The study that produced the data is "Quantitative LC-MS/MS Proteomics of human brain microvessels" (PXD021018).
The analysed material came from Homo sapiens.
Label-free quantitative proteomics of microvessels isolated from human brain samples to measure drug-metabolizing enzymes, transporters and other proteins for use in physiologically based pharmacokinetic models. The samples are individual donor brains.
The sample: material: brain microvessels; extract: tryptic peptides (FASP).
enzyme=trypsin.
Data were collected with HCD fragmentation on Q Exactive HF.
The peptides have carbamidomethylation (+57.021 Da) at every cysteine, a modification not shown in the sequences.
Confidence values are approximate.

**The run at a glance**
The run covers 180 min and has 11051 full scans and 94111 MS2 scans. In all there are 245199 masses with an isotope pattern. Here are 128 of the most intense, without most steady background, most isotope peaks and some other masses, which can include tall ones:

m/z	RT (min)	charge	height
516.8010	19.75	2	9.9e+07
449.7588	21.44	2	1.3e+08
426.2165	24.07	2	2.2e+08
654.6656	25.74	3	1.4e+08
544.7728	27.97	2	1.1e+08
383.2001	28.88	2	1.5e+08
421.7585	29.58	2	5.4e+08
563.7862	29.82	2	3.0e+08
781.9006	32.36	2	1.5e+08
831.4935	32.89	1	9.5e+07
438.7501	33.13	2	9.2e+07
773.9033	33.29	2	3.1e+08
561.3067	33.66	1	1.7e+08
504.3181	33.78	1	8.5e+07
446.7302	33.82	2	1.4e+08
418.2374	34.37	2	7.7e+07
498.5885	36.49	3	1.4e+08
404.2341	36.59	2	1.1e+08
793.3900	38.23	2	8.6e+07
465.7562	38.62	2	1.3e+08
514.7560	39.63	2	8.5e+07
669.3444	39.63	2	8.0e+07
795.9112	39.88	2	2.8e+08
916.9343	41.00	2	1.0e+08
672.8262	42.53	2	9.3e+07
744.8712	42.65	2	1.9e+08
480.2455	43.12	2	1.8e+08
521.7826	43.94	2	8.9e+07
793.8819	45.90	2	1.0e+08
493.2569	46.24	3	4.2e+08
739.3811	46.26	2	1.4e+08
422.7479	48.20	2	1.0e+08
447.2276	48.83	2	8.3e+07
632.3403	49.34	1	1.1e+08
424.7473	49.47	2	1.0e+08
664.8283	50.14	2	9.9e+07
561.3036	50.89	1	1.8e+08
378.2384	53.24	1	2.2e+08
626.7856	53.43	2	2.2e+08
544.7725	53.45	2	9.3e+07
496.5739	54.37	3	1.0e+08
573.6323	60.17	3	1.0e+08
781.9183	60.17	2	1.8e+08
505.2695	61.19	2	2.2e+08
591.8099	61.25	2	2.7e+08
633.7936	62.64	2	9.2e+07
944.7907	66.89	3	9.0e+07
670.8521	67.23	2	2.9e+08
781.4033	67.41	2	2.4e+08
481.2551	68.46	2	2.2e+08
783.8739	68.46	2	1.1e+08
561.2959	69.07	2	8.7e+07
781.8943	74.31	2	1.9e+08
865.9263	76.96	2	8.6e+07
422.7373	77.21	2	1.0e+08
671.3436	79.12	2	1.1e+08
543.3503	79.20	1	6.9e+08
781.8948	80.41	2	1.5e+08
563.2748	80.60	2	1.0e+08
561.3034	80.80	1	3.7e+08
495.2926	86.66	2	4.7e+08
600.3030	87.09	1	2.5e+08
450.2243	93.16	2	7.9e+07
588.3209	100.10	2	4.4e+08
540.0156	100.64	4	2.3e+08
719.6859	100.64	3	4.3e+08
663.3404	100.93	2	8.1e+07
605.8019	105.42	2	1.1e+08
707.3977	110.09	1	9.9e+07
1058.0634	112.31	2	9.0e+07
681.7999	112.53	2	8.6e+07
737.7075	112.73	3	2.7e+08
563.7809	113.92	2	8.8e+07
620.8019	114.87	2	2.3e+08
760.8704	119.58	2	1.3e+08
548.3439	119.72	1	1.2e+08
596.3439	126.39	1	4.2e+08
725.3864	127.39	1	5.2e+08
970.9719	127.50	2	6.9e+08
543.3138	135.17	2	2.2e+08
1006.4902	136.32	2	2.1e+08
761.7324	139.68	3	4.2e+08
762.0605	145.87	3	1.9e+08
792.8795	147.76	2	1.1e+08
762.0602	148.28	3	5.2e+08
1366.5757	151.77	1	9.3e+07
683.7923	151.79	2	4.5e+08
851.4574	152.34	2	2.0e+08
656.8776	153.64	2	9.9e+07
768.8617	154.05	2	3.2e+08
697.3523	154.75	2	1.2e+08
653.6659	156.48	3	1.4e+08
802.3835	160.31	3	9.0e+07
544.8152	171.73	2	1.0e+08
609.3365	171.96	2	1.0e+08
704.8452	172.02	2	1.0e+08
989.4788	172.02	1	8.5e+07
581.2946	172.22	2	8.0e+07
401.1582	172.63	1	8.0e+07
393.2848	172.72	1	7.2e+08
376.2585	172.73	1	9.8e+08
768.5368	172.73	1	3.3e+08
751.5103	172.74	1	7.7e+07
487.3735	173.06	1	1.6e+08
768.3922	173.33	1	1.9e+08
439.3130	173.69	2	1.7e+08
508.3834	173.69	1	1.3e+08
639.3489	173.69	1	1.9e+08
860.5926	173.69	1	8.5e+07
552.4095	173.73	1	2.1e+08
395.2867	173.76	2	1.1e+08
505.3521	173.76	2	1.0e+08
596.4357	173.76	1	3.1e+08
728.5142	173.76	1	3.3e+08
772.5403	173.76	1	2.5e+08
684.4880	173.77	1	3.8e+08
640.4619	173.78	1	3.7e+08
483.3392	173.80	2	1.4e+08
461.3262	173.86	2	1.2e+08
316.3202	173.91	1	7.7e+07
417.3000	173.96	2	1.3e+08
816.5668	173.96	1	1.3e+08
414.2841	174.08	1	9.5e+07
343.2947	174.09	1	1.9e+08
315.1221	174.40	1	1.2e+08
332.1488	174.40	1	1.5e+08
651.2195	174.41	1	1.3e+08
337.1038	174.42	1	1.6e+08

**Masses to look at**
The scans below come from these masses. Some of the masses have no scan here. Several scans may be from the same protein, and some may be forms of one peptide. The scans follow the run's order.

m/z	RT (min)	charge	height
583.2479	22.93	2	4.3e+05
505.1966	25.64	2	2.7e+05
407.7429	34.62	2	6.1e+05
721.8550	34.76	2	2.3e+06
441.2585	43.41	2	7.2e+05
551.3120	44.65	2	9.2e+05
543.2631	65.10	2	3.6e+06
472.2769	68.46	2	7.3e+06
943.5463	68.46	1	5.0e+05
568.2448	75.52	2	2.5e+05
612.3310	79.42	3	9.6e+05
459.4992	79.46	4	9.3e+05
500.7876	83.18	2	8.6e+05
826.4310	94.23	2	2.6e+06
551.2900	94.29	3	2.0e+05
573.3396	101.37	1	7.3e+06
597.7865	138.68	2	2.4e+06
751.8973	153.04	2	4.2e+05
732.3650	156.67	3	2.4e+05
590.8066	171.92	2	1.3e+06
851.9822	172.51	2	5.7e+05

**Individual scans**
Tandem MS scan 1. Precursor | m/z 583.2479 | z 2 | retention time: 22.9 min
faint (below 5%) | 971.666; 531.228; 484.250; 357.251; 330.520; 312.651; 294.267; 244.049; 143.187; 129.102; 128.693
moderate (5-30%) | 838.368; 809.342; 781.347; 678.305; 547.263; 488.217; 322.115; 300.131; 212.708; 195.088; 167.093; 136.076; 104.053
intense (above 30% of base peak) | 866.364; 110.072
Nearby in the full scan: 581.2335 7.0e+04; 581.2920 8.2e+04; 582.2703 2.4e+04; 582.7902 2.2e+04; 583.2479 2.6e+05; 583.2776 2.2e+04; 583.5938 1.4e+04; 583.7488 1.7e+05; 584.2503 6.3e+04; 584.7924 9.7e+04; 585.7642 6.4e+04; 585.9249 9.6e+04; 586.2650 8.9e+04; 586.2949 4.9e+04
Putative peptide: RFQDMMGHGS - moderate
Interpreted peaks:
| m/z | ion |
|---|---|
| 104.053 | immonium M |
| 110.072 | immonium H |
| 167.093 | int GH-CO |
| 195.088 | int GH |
| 300.131 | y3 |
| 547.263 | b4 |
| 678.305 | b5 |
| 781.347 | a6 |
| 809.342 | b6 |
| 838.368 | a7 |
| 866.364 | b7 |

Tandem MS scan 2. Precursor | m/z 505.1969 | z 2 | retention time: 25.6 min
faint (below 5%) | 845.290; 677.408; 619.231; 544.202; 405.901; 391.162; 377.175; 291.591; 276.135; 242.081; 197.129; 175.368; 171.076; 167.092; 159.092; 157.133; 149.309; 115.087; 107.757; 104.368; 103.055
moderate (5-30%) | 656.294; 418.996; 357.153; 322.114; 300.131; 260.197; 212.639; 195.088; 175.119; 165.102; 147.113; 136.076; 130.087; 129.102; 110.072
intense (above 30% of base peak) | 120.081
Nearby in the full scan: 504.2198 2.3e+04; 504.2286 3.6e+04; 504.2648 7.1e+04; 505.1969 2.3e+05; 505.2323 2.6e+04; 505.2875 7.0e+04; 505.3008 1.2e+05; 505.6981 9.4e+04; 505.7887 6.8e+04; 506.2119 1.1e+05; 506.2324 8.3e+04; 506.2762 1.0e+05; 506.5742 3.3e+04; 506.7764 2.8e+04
Putative peptide: FQDMMGHGS - weak
Interpreted peaks:
| m/z | ion |
|---|---|
| 110.072 | immonium H |
| 120.081 | immonium F |
| 167.092 | int GH-CO |
| 195.088 | int GH |
| 276.135 | b2 |
| 300.131 | y3 |
| 357.153 | y4 |
| 391.162 | b3 |
| 619.231 | y6 |
| 845.290 | y8-NH3 |

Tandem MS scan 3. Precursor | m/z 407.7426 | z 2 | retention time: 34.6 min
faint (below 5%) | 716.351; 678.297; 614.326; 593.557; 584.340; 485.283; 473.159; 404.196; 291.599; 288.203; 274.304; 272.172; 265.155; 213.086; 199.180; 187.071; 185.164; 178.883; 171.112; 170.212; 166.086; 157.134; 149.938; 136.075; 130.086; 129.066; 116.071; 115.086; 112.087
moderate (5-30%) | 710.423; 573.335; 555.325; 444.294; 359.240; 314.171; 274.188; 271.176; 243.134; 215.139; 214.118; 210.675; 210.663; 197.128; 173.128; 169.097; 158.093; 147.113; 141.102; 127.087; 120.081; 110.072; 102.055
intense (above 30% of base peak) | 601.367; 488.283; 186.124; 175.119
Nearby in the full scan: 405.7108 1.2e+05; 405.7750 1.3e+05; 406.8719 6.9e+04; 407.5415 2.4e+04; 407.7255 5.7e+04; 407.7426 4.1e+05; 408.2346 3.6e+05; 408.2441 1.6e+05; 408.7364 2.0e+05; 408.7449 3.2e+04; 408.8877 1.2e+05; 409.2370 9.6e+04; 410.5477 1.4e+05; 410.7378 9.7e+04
Putative peptide: NVIEALR - very strong
Interpreted peaks:
| m/z | ion |
|---|---|
| 102.055 | immonium E |
| 112.087 | immonium R-NH3 |
| 158.093 | y1-NH3 |
| 175.119 | y1 |
| 186.124 | a2 |
| 214.118 | b2 |
| 215.139 | int IE-CO |
| 243.134 | int IE |
| 271.176 | y2-NH3 |
| 288.203 | y2 |
| 314.171 | int IEA |
| 359.240 | y3 |
| 488.283 | y4 |
| 584.340 | y5-NH3 |
| 601.367 | y5 |

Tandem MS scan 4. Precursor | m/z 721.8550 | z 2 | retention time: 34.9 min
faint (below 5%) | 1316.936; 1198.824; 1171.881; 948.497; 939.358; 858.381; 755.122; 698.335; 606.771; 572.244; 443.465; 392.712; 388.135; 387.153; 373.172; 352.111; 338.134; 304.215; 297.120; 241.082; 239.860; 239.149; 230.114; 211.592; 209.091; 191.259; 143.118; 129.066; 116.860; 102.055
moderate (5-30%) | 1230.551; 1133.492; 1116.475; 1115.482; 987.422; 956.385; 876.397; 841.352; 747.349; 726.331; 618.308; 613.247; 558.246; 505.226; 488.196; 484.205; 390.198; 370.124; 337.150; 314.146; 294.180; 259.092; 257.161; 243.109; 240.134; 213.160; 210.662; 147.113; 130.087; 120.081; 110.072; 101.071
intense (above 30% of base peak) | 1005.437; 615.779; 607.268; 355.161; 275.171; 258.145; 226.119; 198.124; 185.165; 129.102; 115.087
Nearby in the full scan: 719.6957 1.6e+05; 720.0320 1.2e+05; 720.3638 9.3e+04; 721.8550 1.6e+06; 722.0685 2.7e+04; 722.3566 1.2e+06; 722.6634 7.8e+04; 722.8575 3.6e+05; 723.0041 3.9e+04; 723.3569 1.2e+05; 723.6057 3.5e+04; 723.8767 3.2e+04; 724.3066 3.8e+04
Putative peptide: LVPQEEELDDQK - very strong
Interpreted peaks:
| m/z | ion |
|---|---|
| 101.071 | immonium Q |
| 102.055 | immonium E |
| 129.102 | y1-H2O |
| 130.087 | y1-NH3 |
| 147.113 | y1 |
| 185.165 | a2 |
| 198.124 | int PQ-CO |
| 213.160 | b2 |
| 226.119 | int PQ |
| 241.082 | int EE-H2O |
| 257.161 | y2-H2O |
| 258.145 | y2-NH3 |
| 259.092 | int EE |
| 275.171 | y2 |
| 337.150 | int PQE-H2O |
| 355.161 | int PQE |
| 370.124 | int EEE-H2O |
| 373.172 | y3-NH3 |
| 387.153 | int QEE |
| 388.135 | int EEE |
| 390.198 | y3 |
| 484.205 | int PQEE |
| 488.196 | y4-NH3 |
| 505.226 | y4 |
| 558.246 | y9-H2O++ |
| 606.771 | y10-H2O++ |
| 607.268 | y10-NH3++ |
| 613.247 | int PQEEE |
| 615.779 | y10++ |
| 618.308 | y5 |
| 726.331 | int PQEEEL |
| 747.349 | y6 |
| 858.381 | y7-H2O |
| 876.397 | y7 |
| 987.422 | y8-H2O |
| 1005.437 | y8 |
| 1115.482 | y9-H2O |
| 1116.475 | y9-NH3 |
| 1133.492 | y9 |
| 1230.551 | y10 |

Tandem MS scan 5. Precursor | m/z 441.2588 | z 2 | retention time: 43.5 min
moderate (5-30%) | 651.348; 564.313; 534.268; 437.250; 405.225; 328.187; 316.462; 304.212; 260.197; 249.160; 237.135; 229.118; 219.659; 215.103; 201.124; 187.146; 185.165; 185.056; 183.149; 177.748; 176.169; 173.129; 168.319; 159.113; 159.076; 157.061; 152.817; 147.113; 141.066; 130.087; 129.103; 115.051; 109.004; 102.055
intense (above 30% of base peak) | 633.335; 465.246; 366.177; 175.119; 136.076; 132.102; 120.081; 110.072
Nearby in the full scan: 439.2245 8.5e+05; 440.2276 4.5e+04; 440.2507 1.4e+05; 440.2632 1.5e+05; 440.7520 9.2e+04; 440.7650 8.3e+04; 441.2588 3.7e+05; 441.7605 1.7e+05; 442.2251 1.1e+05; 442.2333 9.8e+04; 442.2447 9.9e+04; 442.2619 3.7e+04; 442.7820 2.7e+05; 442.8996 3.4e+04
Putative peptide: VEHVVSVL - very strong
Interpreted peaks:
| m/z | ion |
|---|---|
| 102.055 | immonium E |
| 110.072 | immonium H |
| 132.102 | y1 |
| 201.124 | a2 |
| 229.118 | b2 |
| 237.135 | int HV |
| 366.177 | b3 |
| 437.250 | a4 |
| 465.246 | b4 |
| 564.313 | b5 |
| 633.335 | b6-H2O |
| 651.348 | b6 |

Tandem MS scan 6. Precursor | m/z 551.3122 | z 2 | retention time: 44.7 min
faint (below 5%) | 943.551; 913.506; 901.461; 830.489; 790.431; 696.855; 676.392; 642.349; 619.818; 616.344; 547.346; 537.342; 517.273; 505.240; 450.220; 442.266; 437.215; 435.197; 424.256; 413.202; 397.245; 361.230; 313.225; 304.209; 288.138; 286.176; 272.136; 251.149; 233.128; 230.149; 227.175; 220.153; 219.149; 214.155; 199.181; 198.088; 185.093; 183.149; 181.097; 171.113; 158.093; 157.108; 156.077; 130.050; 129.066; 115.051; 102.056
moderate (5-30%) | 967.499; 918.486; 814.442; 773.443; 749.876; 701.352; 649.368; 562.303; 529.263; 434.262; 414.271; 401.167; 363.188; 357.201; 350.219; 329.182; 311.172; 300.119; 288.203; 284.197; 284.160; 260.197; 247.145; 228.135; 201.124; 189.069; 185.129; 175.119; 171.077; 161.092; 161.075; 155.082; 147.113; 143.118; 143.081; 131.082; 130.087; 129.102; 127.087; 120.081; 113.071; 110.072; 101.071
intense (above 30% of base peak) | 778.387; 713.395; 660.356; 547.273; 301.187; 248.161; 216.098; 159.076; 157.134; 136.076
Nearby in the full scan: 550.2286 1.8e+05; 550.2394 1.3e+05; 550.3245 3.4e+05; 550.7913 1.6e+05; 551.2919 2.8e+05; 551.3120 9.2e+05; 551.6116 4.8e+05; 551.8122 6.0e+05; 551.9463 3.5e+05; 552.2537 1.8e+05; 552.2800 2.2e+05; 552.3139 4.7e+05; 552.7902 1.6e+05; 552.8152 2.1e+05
Putative peptide: TGGLLLPSDTK - very strong
Interpreted peaks:
| m/z | ion |
|---|---|
| 129.102 | y1-H2O |
| 130.087 | y1-NH3 |
| 131.082 | a2 |
| 147.113 | y1 |
| 159.076 | b2 |
| 198.088 | b3-H2O |
| 216.098 | b3 |
| 228.135 | int GGL |
| 230.149 | y2-H2O |
| 248.161 | y2 |
| 284.197 | int GLL |
| 300.119 | int PSD |
| 301.187 | a4 |
| 311.172 | b4-H2O |
| 329.182 | b4 |
| 363.188 | y3 |
| 401.167 | int PSDT |
| 413.202 | int LPSD |
| 414.271 | a5 |
| 424.256 | b5-H2O |
| 442.266 | b5 |
| 450.220 | y4 |
| 529.263 | y5-H2O |
| 537.342 | b6-H2O |
| 547.273 | y5 |
| 642.349 | y6-H2O |
| 660.356 | y6 |
| 773.443 | y7 |
| 943.551 | y9 |

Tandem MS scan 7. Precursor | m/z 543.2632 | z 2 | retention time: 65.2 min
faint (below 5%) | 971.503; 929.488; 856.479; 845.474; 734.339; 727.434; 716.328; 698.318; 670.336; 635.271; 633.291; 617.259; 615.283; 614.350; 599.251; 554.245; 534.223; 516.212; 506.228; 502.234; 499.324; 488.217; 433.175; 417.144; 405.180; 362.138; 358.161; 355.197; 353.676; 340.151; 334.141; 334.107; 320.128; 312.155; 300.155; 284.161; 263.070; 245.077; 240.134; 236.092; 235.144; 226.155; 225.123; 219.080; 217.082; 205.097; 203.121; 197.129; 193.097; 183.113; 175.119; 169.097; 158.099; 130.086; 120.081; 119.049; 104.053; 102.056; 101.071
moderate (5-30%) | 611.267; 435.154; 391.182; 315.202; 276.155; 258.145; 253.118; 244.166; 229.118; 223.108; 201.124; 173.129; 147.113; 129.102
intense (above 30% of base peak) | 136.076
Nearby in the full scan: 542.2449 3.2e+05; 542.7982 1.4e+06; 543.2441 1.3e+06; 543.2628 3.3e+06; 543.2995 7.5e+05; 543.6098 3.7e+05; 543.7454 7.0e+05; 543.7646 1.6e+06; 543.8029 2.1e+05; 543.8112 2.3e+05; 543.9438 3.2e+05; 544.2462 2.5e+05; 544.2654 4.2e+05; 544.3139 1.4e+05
Putative peptide: TVTAM[Oxidation]DVVYA - moderate
Interpreted peaks:
| m/z | ion |
|---|---|
| 104.053 | immonium M |
| 136.076 | immonium Y |
| 173.129 | a2 |
| 183.113 | b2-H2O |
| 201.124 | b2 |
| 219.080 | int AM[Oxidation] |
| 253.118 | y2 |
| 263.070 | int M[Oxidation]D |
| 284.161 | b3-H2O |
| 320.128 | int TAM[Oxidation] |
| 334.107 | int AM[Oxidation]D |
| 355.197 | b4-H2O |
| 362.138 | int M[Oxidation]DV |
| 433.175 | int AM[Oxidation]DV |
| 435.154 | int TAM[Oxidation]D |
| 502.234 | b5-H2O |
| 617.259 | b6-H2O |
| 635.271 | b6 |
| 670.336 | b7-CH4SO |
| 716.328 | b7-H2O |
| 734.339 | b7 |

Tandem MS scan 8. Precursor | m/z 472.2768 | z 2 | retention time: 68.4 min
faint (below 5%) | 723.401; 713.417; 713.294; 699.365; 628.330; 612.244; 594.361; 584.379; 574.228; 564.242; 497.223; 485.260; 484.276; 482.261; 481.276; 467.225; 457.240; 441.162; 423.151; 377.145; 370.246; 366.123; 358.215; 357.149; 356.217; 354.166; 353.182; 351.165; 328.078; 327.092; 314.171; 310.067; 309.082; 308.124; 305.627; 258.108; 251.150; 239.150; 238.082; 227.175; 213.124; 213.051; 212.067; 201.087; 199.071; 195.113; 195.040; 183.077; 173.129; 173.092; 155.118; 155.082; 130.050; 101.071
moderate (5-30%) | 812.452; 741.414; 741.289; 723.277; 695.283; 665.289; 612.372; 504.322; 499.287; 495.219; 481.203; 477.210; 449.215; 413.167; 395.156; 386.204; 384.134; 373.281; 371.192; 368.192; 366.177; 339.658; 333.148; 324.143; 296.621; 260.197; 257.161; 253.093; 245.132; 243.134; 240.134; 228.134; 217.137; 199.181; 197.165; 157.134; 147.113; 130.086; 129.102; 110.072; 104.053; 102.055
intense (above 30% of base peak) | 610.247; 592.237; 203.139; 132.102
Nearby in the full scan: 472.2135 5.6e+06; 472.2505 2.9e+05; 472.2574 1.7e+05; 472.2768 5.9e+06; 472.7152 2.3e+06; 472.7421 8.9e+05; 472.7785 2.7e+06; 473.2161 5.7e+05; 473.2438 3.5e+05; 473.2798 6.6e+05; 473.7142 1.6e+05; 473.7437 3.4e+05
Putative peptide: KQELLEAL - very strong
Interpreted peaks:
| m/z | ion |
|---|---|
| 101.071 | immonium Q |
| 102.055 | immonium E |
| 132.102 | y1 |
| 203.139 | y2 |
| 239.150 | b2-H2O |
| 240.134 | b2-NH3 |
| 257.161 | b2 |
| 314.171 | y3-H2O |
| 353.182 | int QEL-H2O |
| 356.217 | int ELL |
| 368.192 | b3-H2O |
| 371.192 | int QEL |
| 386.204 | b3 |
| 481.276 | b4-H2O |
| 482.261 | b4-NH3 |
| 484.276 | int QELL |
| 485.260 | int ELLE |
| 499.287 | b4 |
| 584.379 | a5 |
| 594.361 | b5-H2O |
| 612.372 | b5 |
| 713.417 | a6 |
| 723.401 | b6-H2O |
| 741.414 | b6 |
| 812.452 | b7 |

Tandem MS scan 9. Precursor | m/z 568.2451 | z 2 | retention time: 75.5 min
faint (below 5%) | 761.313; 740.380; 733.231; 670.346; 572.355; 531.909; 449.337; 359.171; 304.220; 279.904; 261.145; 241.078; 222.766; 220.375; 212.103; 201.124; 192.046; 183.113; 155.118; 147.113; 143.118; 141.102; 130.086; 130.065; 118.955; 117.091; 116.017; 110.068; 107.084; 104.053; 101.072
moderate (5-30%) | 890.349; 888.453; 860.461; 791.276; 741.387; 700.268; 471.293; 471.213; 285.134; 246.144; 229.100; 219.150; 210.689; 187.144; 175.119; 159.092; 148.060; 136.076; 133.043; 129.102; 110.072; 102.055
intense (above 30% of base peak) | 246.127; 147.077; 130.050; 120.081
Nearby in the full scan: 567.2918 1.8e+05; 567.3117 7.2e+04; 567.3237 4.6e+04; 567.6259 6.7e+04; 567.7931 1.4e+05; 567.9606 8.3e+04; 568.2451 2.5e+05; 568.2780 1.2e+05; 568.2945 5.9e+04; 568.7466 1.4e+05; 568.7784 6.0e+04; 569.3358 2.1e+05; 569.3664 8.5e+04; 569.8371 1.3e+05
Putative peptide: FHWCCVVQ - strong
Interpreted peaks:
| m/z | ion |
|---|---|
| 101.072 | immonium Q |
| 110.072 | immonium H |
| 120.081 | immonium F |
| 130.050 | y1-NH3 |
| 133.043 | immonium C(cam) |
| 147.077 | y1 |
| 159.092 | immonium W |
| 246.144 | y2 |
| 285.134 | b2 |
| 471.213 | b3 |
| 791.276 | b5 |
| 890.349 | b6 |

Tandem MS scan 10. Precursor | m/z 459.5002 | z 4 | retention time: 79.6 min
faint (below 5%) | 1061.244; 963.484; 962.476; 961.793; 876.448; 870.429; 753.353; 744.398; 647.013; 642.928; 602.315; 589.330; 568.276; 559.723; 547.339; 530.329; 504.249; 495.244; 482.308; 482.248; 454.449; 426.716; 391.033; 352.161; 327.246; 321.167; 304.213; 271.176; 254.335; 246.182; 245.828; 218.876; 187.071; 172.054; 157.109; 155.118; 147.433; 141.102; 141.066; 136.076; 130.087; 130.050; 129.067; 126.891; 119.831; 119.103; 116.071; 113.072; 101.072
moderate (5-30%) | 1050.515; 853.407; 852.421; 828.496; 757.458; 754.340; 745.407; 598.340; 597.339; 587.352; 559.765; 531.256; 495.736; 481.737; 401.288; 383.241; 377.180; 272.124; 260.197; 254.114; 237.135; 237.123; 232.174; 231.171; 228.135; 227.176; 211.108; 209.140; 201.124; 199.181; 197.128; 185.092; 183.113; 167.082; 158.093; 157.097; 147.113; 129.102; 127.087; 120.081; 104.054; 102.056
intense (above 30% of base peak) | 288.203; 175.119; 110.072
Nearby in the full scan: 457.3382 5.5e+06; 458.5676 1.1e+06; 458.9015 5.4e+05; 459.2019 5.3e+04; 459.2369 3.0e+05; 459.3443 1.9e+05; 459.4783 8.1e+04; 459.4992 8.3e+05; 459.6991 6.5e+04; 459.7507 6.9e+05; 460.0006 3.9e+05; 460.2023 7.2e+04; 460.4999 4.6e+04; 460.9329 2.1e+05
Putative peptide: QLRDEEVHAGLGELLR - very strong
Interpreted peaks:
| m/z | ion |
|---|---|
| 101.072 | a1 |
| 102.056 | immonium E |
| 110.072 | immonium H |
| 129.067 | int AG |
| 157.109 | y1-H2O |
| 158.093 | y1-NH3 |
| 175.119 | y1 |
| 187.071 | int GE |
| 199.181 | int LL-CO |
| 209.140 | int VH-CO |
| 227.176 | int LL |
| 228.135 | int GLG |
| 237.135 | int VH |
| 271.176 | y2-NH3 |
| 288.203 | y2 |
| 377.180 | b6-H2O++ |
| 401.288 | y3 |
| 426.716 | b7-H2O++ |
| 495.244 | b8-H2O++ |
| 495.736 | b8-NH3++ |
| 504.249 | b8++ |
| 530.329 | y4 |
| 531.256 | b9-NH3++ |
| 559.765 | b10-NH3++ |
| 568.276 | b10++ |
| 587.352 | y5 |
| 597.339 | y11++ |
| 753.353 | b6-H2O |
| 754.340 | b6-NH3 |
| 757.458 | y7 |
| 828.496 | y8 |
| 852.421 | b7-H2O |
| 853.407 | b7-NH3 |
| 870.429 | b7 |

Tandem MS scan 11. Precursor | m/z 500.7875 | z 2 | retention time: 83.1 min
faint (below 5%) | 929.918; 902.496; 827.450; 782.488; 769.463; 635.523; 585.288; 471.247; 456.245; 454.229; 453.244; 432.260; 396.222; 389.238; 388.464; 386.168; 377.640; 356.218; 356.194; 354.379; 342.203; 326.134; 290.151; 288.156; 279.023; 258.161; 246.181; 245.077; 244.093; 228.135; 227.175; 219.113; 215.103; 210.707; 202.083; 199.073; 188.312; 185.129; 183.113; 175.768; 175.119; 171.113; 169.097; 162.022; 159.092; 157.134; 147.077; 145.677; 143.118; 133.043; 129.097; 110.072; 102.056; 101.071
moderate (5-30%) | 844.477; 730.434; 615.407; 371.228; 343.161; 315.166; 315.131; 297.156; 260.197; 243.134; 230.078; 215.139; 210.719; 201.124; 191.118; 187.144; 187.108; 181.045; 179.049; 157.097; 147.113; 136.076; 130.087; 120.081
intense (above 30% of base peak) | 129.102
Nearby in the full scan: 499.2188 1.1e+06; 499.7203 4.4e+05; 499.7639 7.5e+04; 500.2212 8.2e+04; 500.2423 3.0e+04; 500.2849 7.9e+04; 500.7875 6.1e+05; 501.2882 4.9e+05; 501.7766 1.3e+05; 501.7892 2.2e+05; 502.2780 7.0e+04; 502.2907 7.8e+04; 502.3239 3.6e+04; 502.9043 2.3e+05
Putative peptide: GVNDILEIK - very strong
Interpreted peaks:
| m/z | ion |
|---|---|
| 102.056 | immonium E |
| 129.102 | a2 |
| 130.087 | y1-NH3 |
| 147.113 | y1 |
| 157.097 | b2 |
| 202.083 | int ND-CO |
| 215.139 | int LE-CO |
| 227.175 | int IL |
| 230.078 | int ND |
| 243.134 | int LE |
| 260.197 | y2 |
| 342.203 | int DIL |
| 343.161 | int NDI |
| 356.218 | int ILE |
| 371.228 | y3-H2O |
| 386.168 | b4 |
| 389.238 | y3 |
| 456.245 | int NDIL |
| 471.247 | int DILE |
| 615.407 | y5 |
| 730.434 | y6 |
| 827.450 | y7-NH3 |
| 844.477 | y7 |

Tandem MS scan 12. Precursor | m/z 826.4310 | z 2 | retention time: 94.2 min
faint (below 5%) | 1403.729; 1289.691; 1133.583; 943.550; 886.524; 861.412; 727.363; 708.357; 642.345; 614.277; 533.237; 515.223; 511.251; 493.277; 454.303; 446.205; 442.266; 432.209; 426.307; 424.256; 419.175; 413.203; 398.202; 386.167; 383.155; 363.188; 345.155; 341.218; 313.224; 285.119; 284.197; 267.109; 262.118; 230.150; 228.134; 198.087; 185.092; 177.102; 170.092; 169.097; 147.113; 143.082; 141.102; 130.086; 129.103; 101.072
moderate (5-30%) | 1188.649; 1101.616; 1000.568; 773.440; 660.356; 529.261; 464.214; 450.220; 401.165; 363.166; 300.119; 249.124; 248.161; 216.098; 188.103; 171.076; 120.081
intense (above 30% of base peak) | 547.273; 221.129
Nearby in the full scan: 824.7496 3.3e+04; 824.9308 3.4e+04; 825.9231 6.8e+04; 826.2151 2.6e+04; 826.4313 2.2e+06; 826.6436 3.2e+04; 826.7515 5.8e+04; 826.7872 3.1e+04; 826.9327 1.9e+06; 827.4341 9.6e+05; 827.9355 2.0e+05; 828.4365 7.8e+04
Compared with scan 6, the neutral mass is about 550.24 Da heavier. Recurring here: that scan's y1, y2, y3, y4, y5, y6, y7 and y9.
Putative peptide: TFNTSTGGLLLPSDTK - very strong
Interpreted peaks:
| m/z | ion |
|---|---|
| 120.081 | immonium F |
| 129.103 | y1-H2O |
| 130.086 | y1-NH3 |
| 147.113 | y1 |
| 185.092 | int PS |
| 188.103 | int NT-CO |
| 198.087 | int NT-H2O |
| 216.098 | int NT |
| 221.129 | a2 |
| 228.134 | int GGL |
| 230.150 | y2-H2O |
| 248.161 | y2 |
| 249.124 | b2 |
| 262.118 | int FN |
| 284.197 | int GLL |
| 300.119 | int PSD |
| 341.218 | int GGLL |
| 345.155 | b3-H2O |
| 363.166 | b3 |
| 363.188 | y3 |
| 401.165 | int PSDT |
| 413.203 | int LPSD |
| 432.209 | y4-H2O |
| 446.205 | b4-H2O |
| 450.220 | y4 |
| 464.214 | b4 |
| 529.261 | y5-H2O |
| 533.237 | b5-H2O |
| 547.273 | y5 |
| 642.345 | y6-H2O |
| 660.356 | y6 |
| 773.440 | y7 |
| 861.412 | b9-H2O |
| 886.524 | y8 |
| 943.550 | y9 |
| 1000.568 | y10 |
| 1101.616 | y11 |
| 1188.649 | y12 |
| 1403.729 | y14 |

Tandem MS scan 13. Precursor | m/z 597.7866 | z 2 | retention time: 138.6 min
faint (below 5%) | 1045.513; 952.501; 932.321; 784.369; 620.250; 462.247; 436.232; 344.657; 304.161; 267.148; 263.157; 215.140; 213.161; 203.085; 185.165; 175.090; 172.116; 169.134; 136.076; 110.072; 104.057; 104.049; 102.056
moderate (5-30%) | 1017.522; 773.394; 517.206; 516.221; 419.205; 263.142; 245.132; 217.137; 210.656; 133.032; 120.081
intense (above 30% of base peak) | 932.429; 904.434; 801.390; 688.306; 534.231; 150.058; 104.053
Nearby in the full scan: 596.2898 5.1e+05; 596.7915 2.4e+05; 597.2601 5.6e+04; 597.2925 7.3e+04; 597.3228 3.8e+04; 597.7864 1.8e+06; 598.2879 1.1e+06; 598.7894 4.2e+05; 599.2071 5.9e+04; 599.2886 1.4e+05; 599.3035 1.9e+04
Putative peptide: RFDDPGLMLM - very strong
Interpreted peaks:
| m/z | ion |
|---|---|
| 104.053 | immonium M |
| 120.081 | immonium F |
| 150.058 | y1 |
| 245.132 | y2-H2O |
| 263.142 | y2 |
| 344.657 | b6++ |
| 419.205 | b3 |
| 516.221 | b4-H2O |
| 517.206 | b4-NH3 |
| 534.231 | b4 |
| 688.306 | b6 |
| 773.394 | a7 |
| 784.369 | b7-NH3 |
| 801.390 | b7 |
| 904.434 | a8 |
| 932.429 | b8 |
| 1017.522 | a9 |
| 1045.513 | b9 |

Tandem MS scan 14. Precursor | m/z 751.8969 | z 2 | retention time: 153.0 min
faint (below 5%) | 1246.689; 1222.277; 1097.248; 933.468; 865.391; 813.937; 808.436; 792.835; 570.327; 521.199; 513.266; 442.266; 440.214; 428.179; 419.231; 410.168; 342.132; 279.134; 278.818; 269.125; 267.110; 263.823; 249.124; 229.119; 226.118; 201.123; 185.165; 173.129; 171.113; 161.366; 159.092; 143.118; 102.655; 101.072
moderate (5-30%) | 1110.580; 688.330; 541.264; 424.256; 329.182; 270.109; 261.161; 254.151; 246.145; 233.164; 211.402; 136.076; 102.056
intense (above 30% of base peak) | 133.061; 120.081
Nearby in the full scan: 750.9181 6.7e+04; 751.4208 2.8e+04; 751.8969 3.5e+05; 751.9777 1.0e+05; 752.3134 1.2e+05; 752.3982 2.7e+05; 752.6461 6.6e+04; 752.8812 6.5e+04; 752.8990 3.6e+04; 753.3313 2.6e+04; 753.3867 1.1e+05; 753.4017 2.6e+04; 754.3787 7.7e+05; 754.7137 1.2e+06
Putative peptide: GTLGLQPGDSALFIN - strong
Interpreted peaks:
| m/z | ion |
|---|---|
| 101.072 | immonium Q |
| 120.081 | immonium F |
| 133.061 | y1 |
| 143.118 | int LG-CO |
| 171.113 | int LG |
| 226.118 | int QP |
| 229.119 | y2-NH3 |
| 233.164 | int LF-CO |
| 246.145 | y2 |
| 254.151 | b3-H2O |
| 261.161 | int LF |
| 270.109 | int PGD |
| 329.182 | b4 |
| 419.231 | int SALF |
| 424.256 | b5-H2O |
| 428.179 | int PGDSA |
| 442.266 | b5 |
| 541.264 | int PGDSAL |
| 570.327 | b6 |
| 933.468 | y9 |
| 1110.580 | b12 |

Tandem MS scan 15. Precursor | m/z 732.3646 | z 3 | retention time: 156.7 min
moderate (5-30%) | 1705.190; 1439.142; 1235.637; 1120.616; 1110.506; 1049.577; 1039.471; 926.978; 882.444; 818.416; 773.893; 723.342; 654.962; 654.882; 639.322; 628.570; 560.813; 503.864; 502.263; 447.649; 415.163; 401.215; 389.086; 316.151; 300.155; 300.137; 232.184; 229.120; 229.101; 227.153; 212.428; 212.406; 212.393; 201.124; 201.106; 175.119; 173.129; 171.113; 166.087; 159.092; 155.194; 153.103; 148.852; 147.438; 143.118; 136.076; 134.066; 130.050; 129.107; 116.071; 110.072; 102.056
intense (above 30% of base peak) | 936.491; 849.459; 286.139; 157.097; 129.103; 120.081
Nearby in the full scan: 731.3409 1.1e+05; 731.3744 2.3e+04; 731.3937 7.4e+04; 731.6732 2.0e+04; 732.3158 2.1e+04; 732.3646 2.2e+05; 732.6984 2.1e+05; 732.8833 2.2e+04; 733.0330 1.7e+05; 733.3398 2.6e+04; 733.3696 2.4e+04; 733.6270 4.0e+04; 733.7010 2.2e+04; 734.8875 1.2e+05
Putative peptide: GVEFPMADLDALSPIHTPQ[Deamidated]R - strong
Interpreted peaks:
| m/z | ion |
|---|---|
| 102.056 | immonium E |
| 110.072 | immonium H |
| 120.081 | immonium F |
| 129.103 | a2 |
| 157.097 | b2 |
| 173.129 | int LS-CO |
| 175.119 | y1 |
| 201.106 | int PM-CO |
| 201.124 | int LS |
| 229.101 | int PM |
| 229.120 | int VE |
| 286.139 | b3 |
| 300.137 | int PMA |
| 300.155 | int ADL |
| 401.215 | y3 |
| 415.163 | int PMAD |
| 502.263 | y4 |
| 560.813 | y10++ |
| 639.322 | y5 |
| 849.459 | y7 |
| 936.491 | y8 |
| 1049.577 | y9 |
| 1120.616 | y10 |
| 1235.637 | y11 |

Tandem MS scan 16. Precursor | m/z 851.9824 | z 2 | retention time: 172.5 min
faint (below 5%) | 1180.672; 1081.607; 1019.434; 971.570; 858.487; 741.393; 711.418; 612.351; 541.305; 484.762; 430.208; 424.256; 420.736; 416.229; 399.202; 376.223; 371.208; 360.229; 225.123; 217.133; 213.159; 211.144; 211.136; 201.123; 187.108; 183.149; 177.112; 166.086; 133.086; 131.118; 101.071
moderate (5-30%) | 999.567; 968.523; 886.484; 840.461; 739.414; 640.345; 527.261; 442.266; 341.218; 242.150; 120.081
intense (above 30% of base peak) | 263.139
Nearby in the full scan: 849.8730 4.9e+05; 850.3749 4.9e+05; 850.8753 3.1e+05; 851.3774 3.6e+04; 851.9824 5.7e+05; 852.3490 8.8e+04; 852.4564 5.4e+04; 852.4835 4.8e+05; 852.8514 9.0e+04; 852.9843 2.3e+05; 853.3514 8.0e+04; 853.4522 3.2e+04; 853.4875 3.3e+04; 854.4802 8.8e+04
Putative peptide: IQVTPPGFQLVFLPF - very strong
Interpreted peaks:
| m/z | ion |
|---|---|
| 101.071 | immonium Q |
| 120.081 | immonium F |
| 166.086 | y1 |
| 183.149 | int LP-CO |
| 201.123 | int VT |
| 211.144 | int LP |
| 213.159 | int LV |
| 225.123 | b2-NH3 |
| 242.150 | b2 |
| 263.139 | y2 |
| 341.218 | b3 |
| 360.229 | int LVF |
| 376.223 | y3 |
| 399.202 | int PPGF |
| 424.256 | b4-H2O |
| 430.208 | int PGFQ |
| 442.266 | b4 |
| 527.261 | int PPGFQ |
| 640.345 | int PPGFQL |
| 840.461 | b8 |
| 968.523 | b9 |
| 1081.607 | b10 |
| 1180.672 | b11 |

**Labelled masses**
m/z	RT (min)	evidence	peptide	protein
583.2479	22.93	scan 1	RFQDMMGHGS (uncertain)	XRCC6, if the peptide is right
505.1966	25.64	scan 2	FQDMMGHGS (uncertain)	XRCC6, if the peptide is right
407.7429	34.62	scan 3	NVIEALR	DTNA
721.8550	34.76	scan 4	LVPQEEELDDQK	XRCC6
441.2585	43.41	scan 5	VEHVVSVL	UGGT1
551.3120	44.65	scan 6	TGGLLLPSDTK	XRCC6
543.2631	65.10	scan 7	TVTAM[Oxidation]DVVYA (uncertain)	H4C1, if the peptide is right
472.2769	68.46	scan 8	KQELLEAL	XRCC6 (or a close relative)
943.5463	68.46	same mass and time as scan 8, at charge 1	KQELLEAL	XRCC6 (or a close relative)
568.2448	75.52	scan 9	FHWCCVVQ	WNT6
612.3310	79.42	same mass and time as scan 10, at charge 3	QLRDEEVHAGLGELLR	SERPINH1
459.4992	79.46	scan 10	QLRDEEVHAGLGELLR	SERPINH1
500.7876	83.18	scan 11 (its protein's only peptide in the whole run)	GVNDILEIK	CPSF6 (rests on one peptide)
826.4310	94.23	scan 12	TFNTSTGGLLLPSDTK	XRCC6
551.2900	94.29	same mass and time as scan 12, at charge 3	TFNTSTGGLLLPSDTK	XRCC6
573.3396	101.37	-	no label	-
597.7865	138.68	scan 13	RFDDPGLMLM	XRCC6
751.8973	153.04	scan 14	GTLGLQPGDSALFIN	UGGT1
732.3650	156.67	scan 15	GVEFPMADLDALSPIHTPQ[Deamidated]R	TOM1L2
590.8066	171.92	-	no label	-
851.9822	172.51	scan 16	IQVTPPGFQLVFLPF	XRCC6

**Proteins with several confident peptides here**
- Scans 4, 6, 8, 12, 13 and 16: 6 peptides of X-ray repair cross-complementing protein 6 (XRCC6, P12956). These scans cover residues 302-317, 339-348, 413-439 and 596-603 of its 609 residues. 1 of the peptides could also come from a close relative. Scans 1 and 2 may belong here too.
- Scans 5 and 14: 2 peptides of UDP-glucose:glycoprotein glucosyltransferase 1 (UGGT1, Q9NYU2). These scans cover residues 382-396 and 586-593 of its 1555 residues.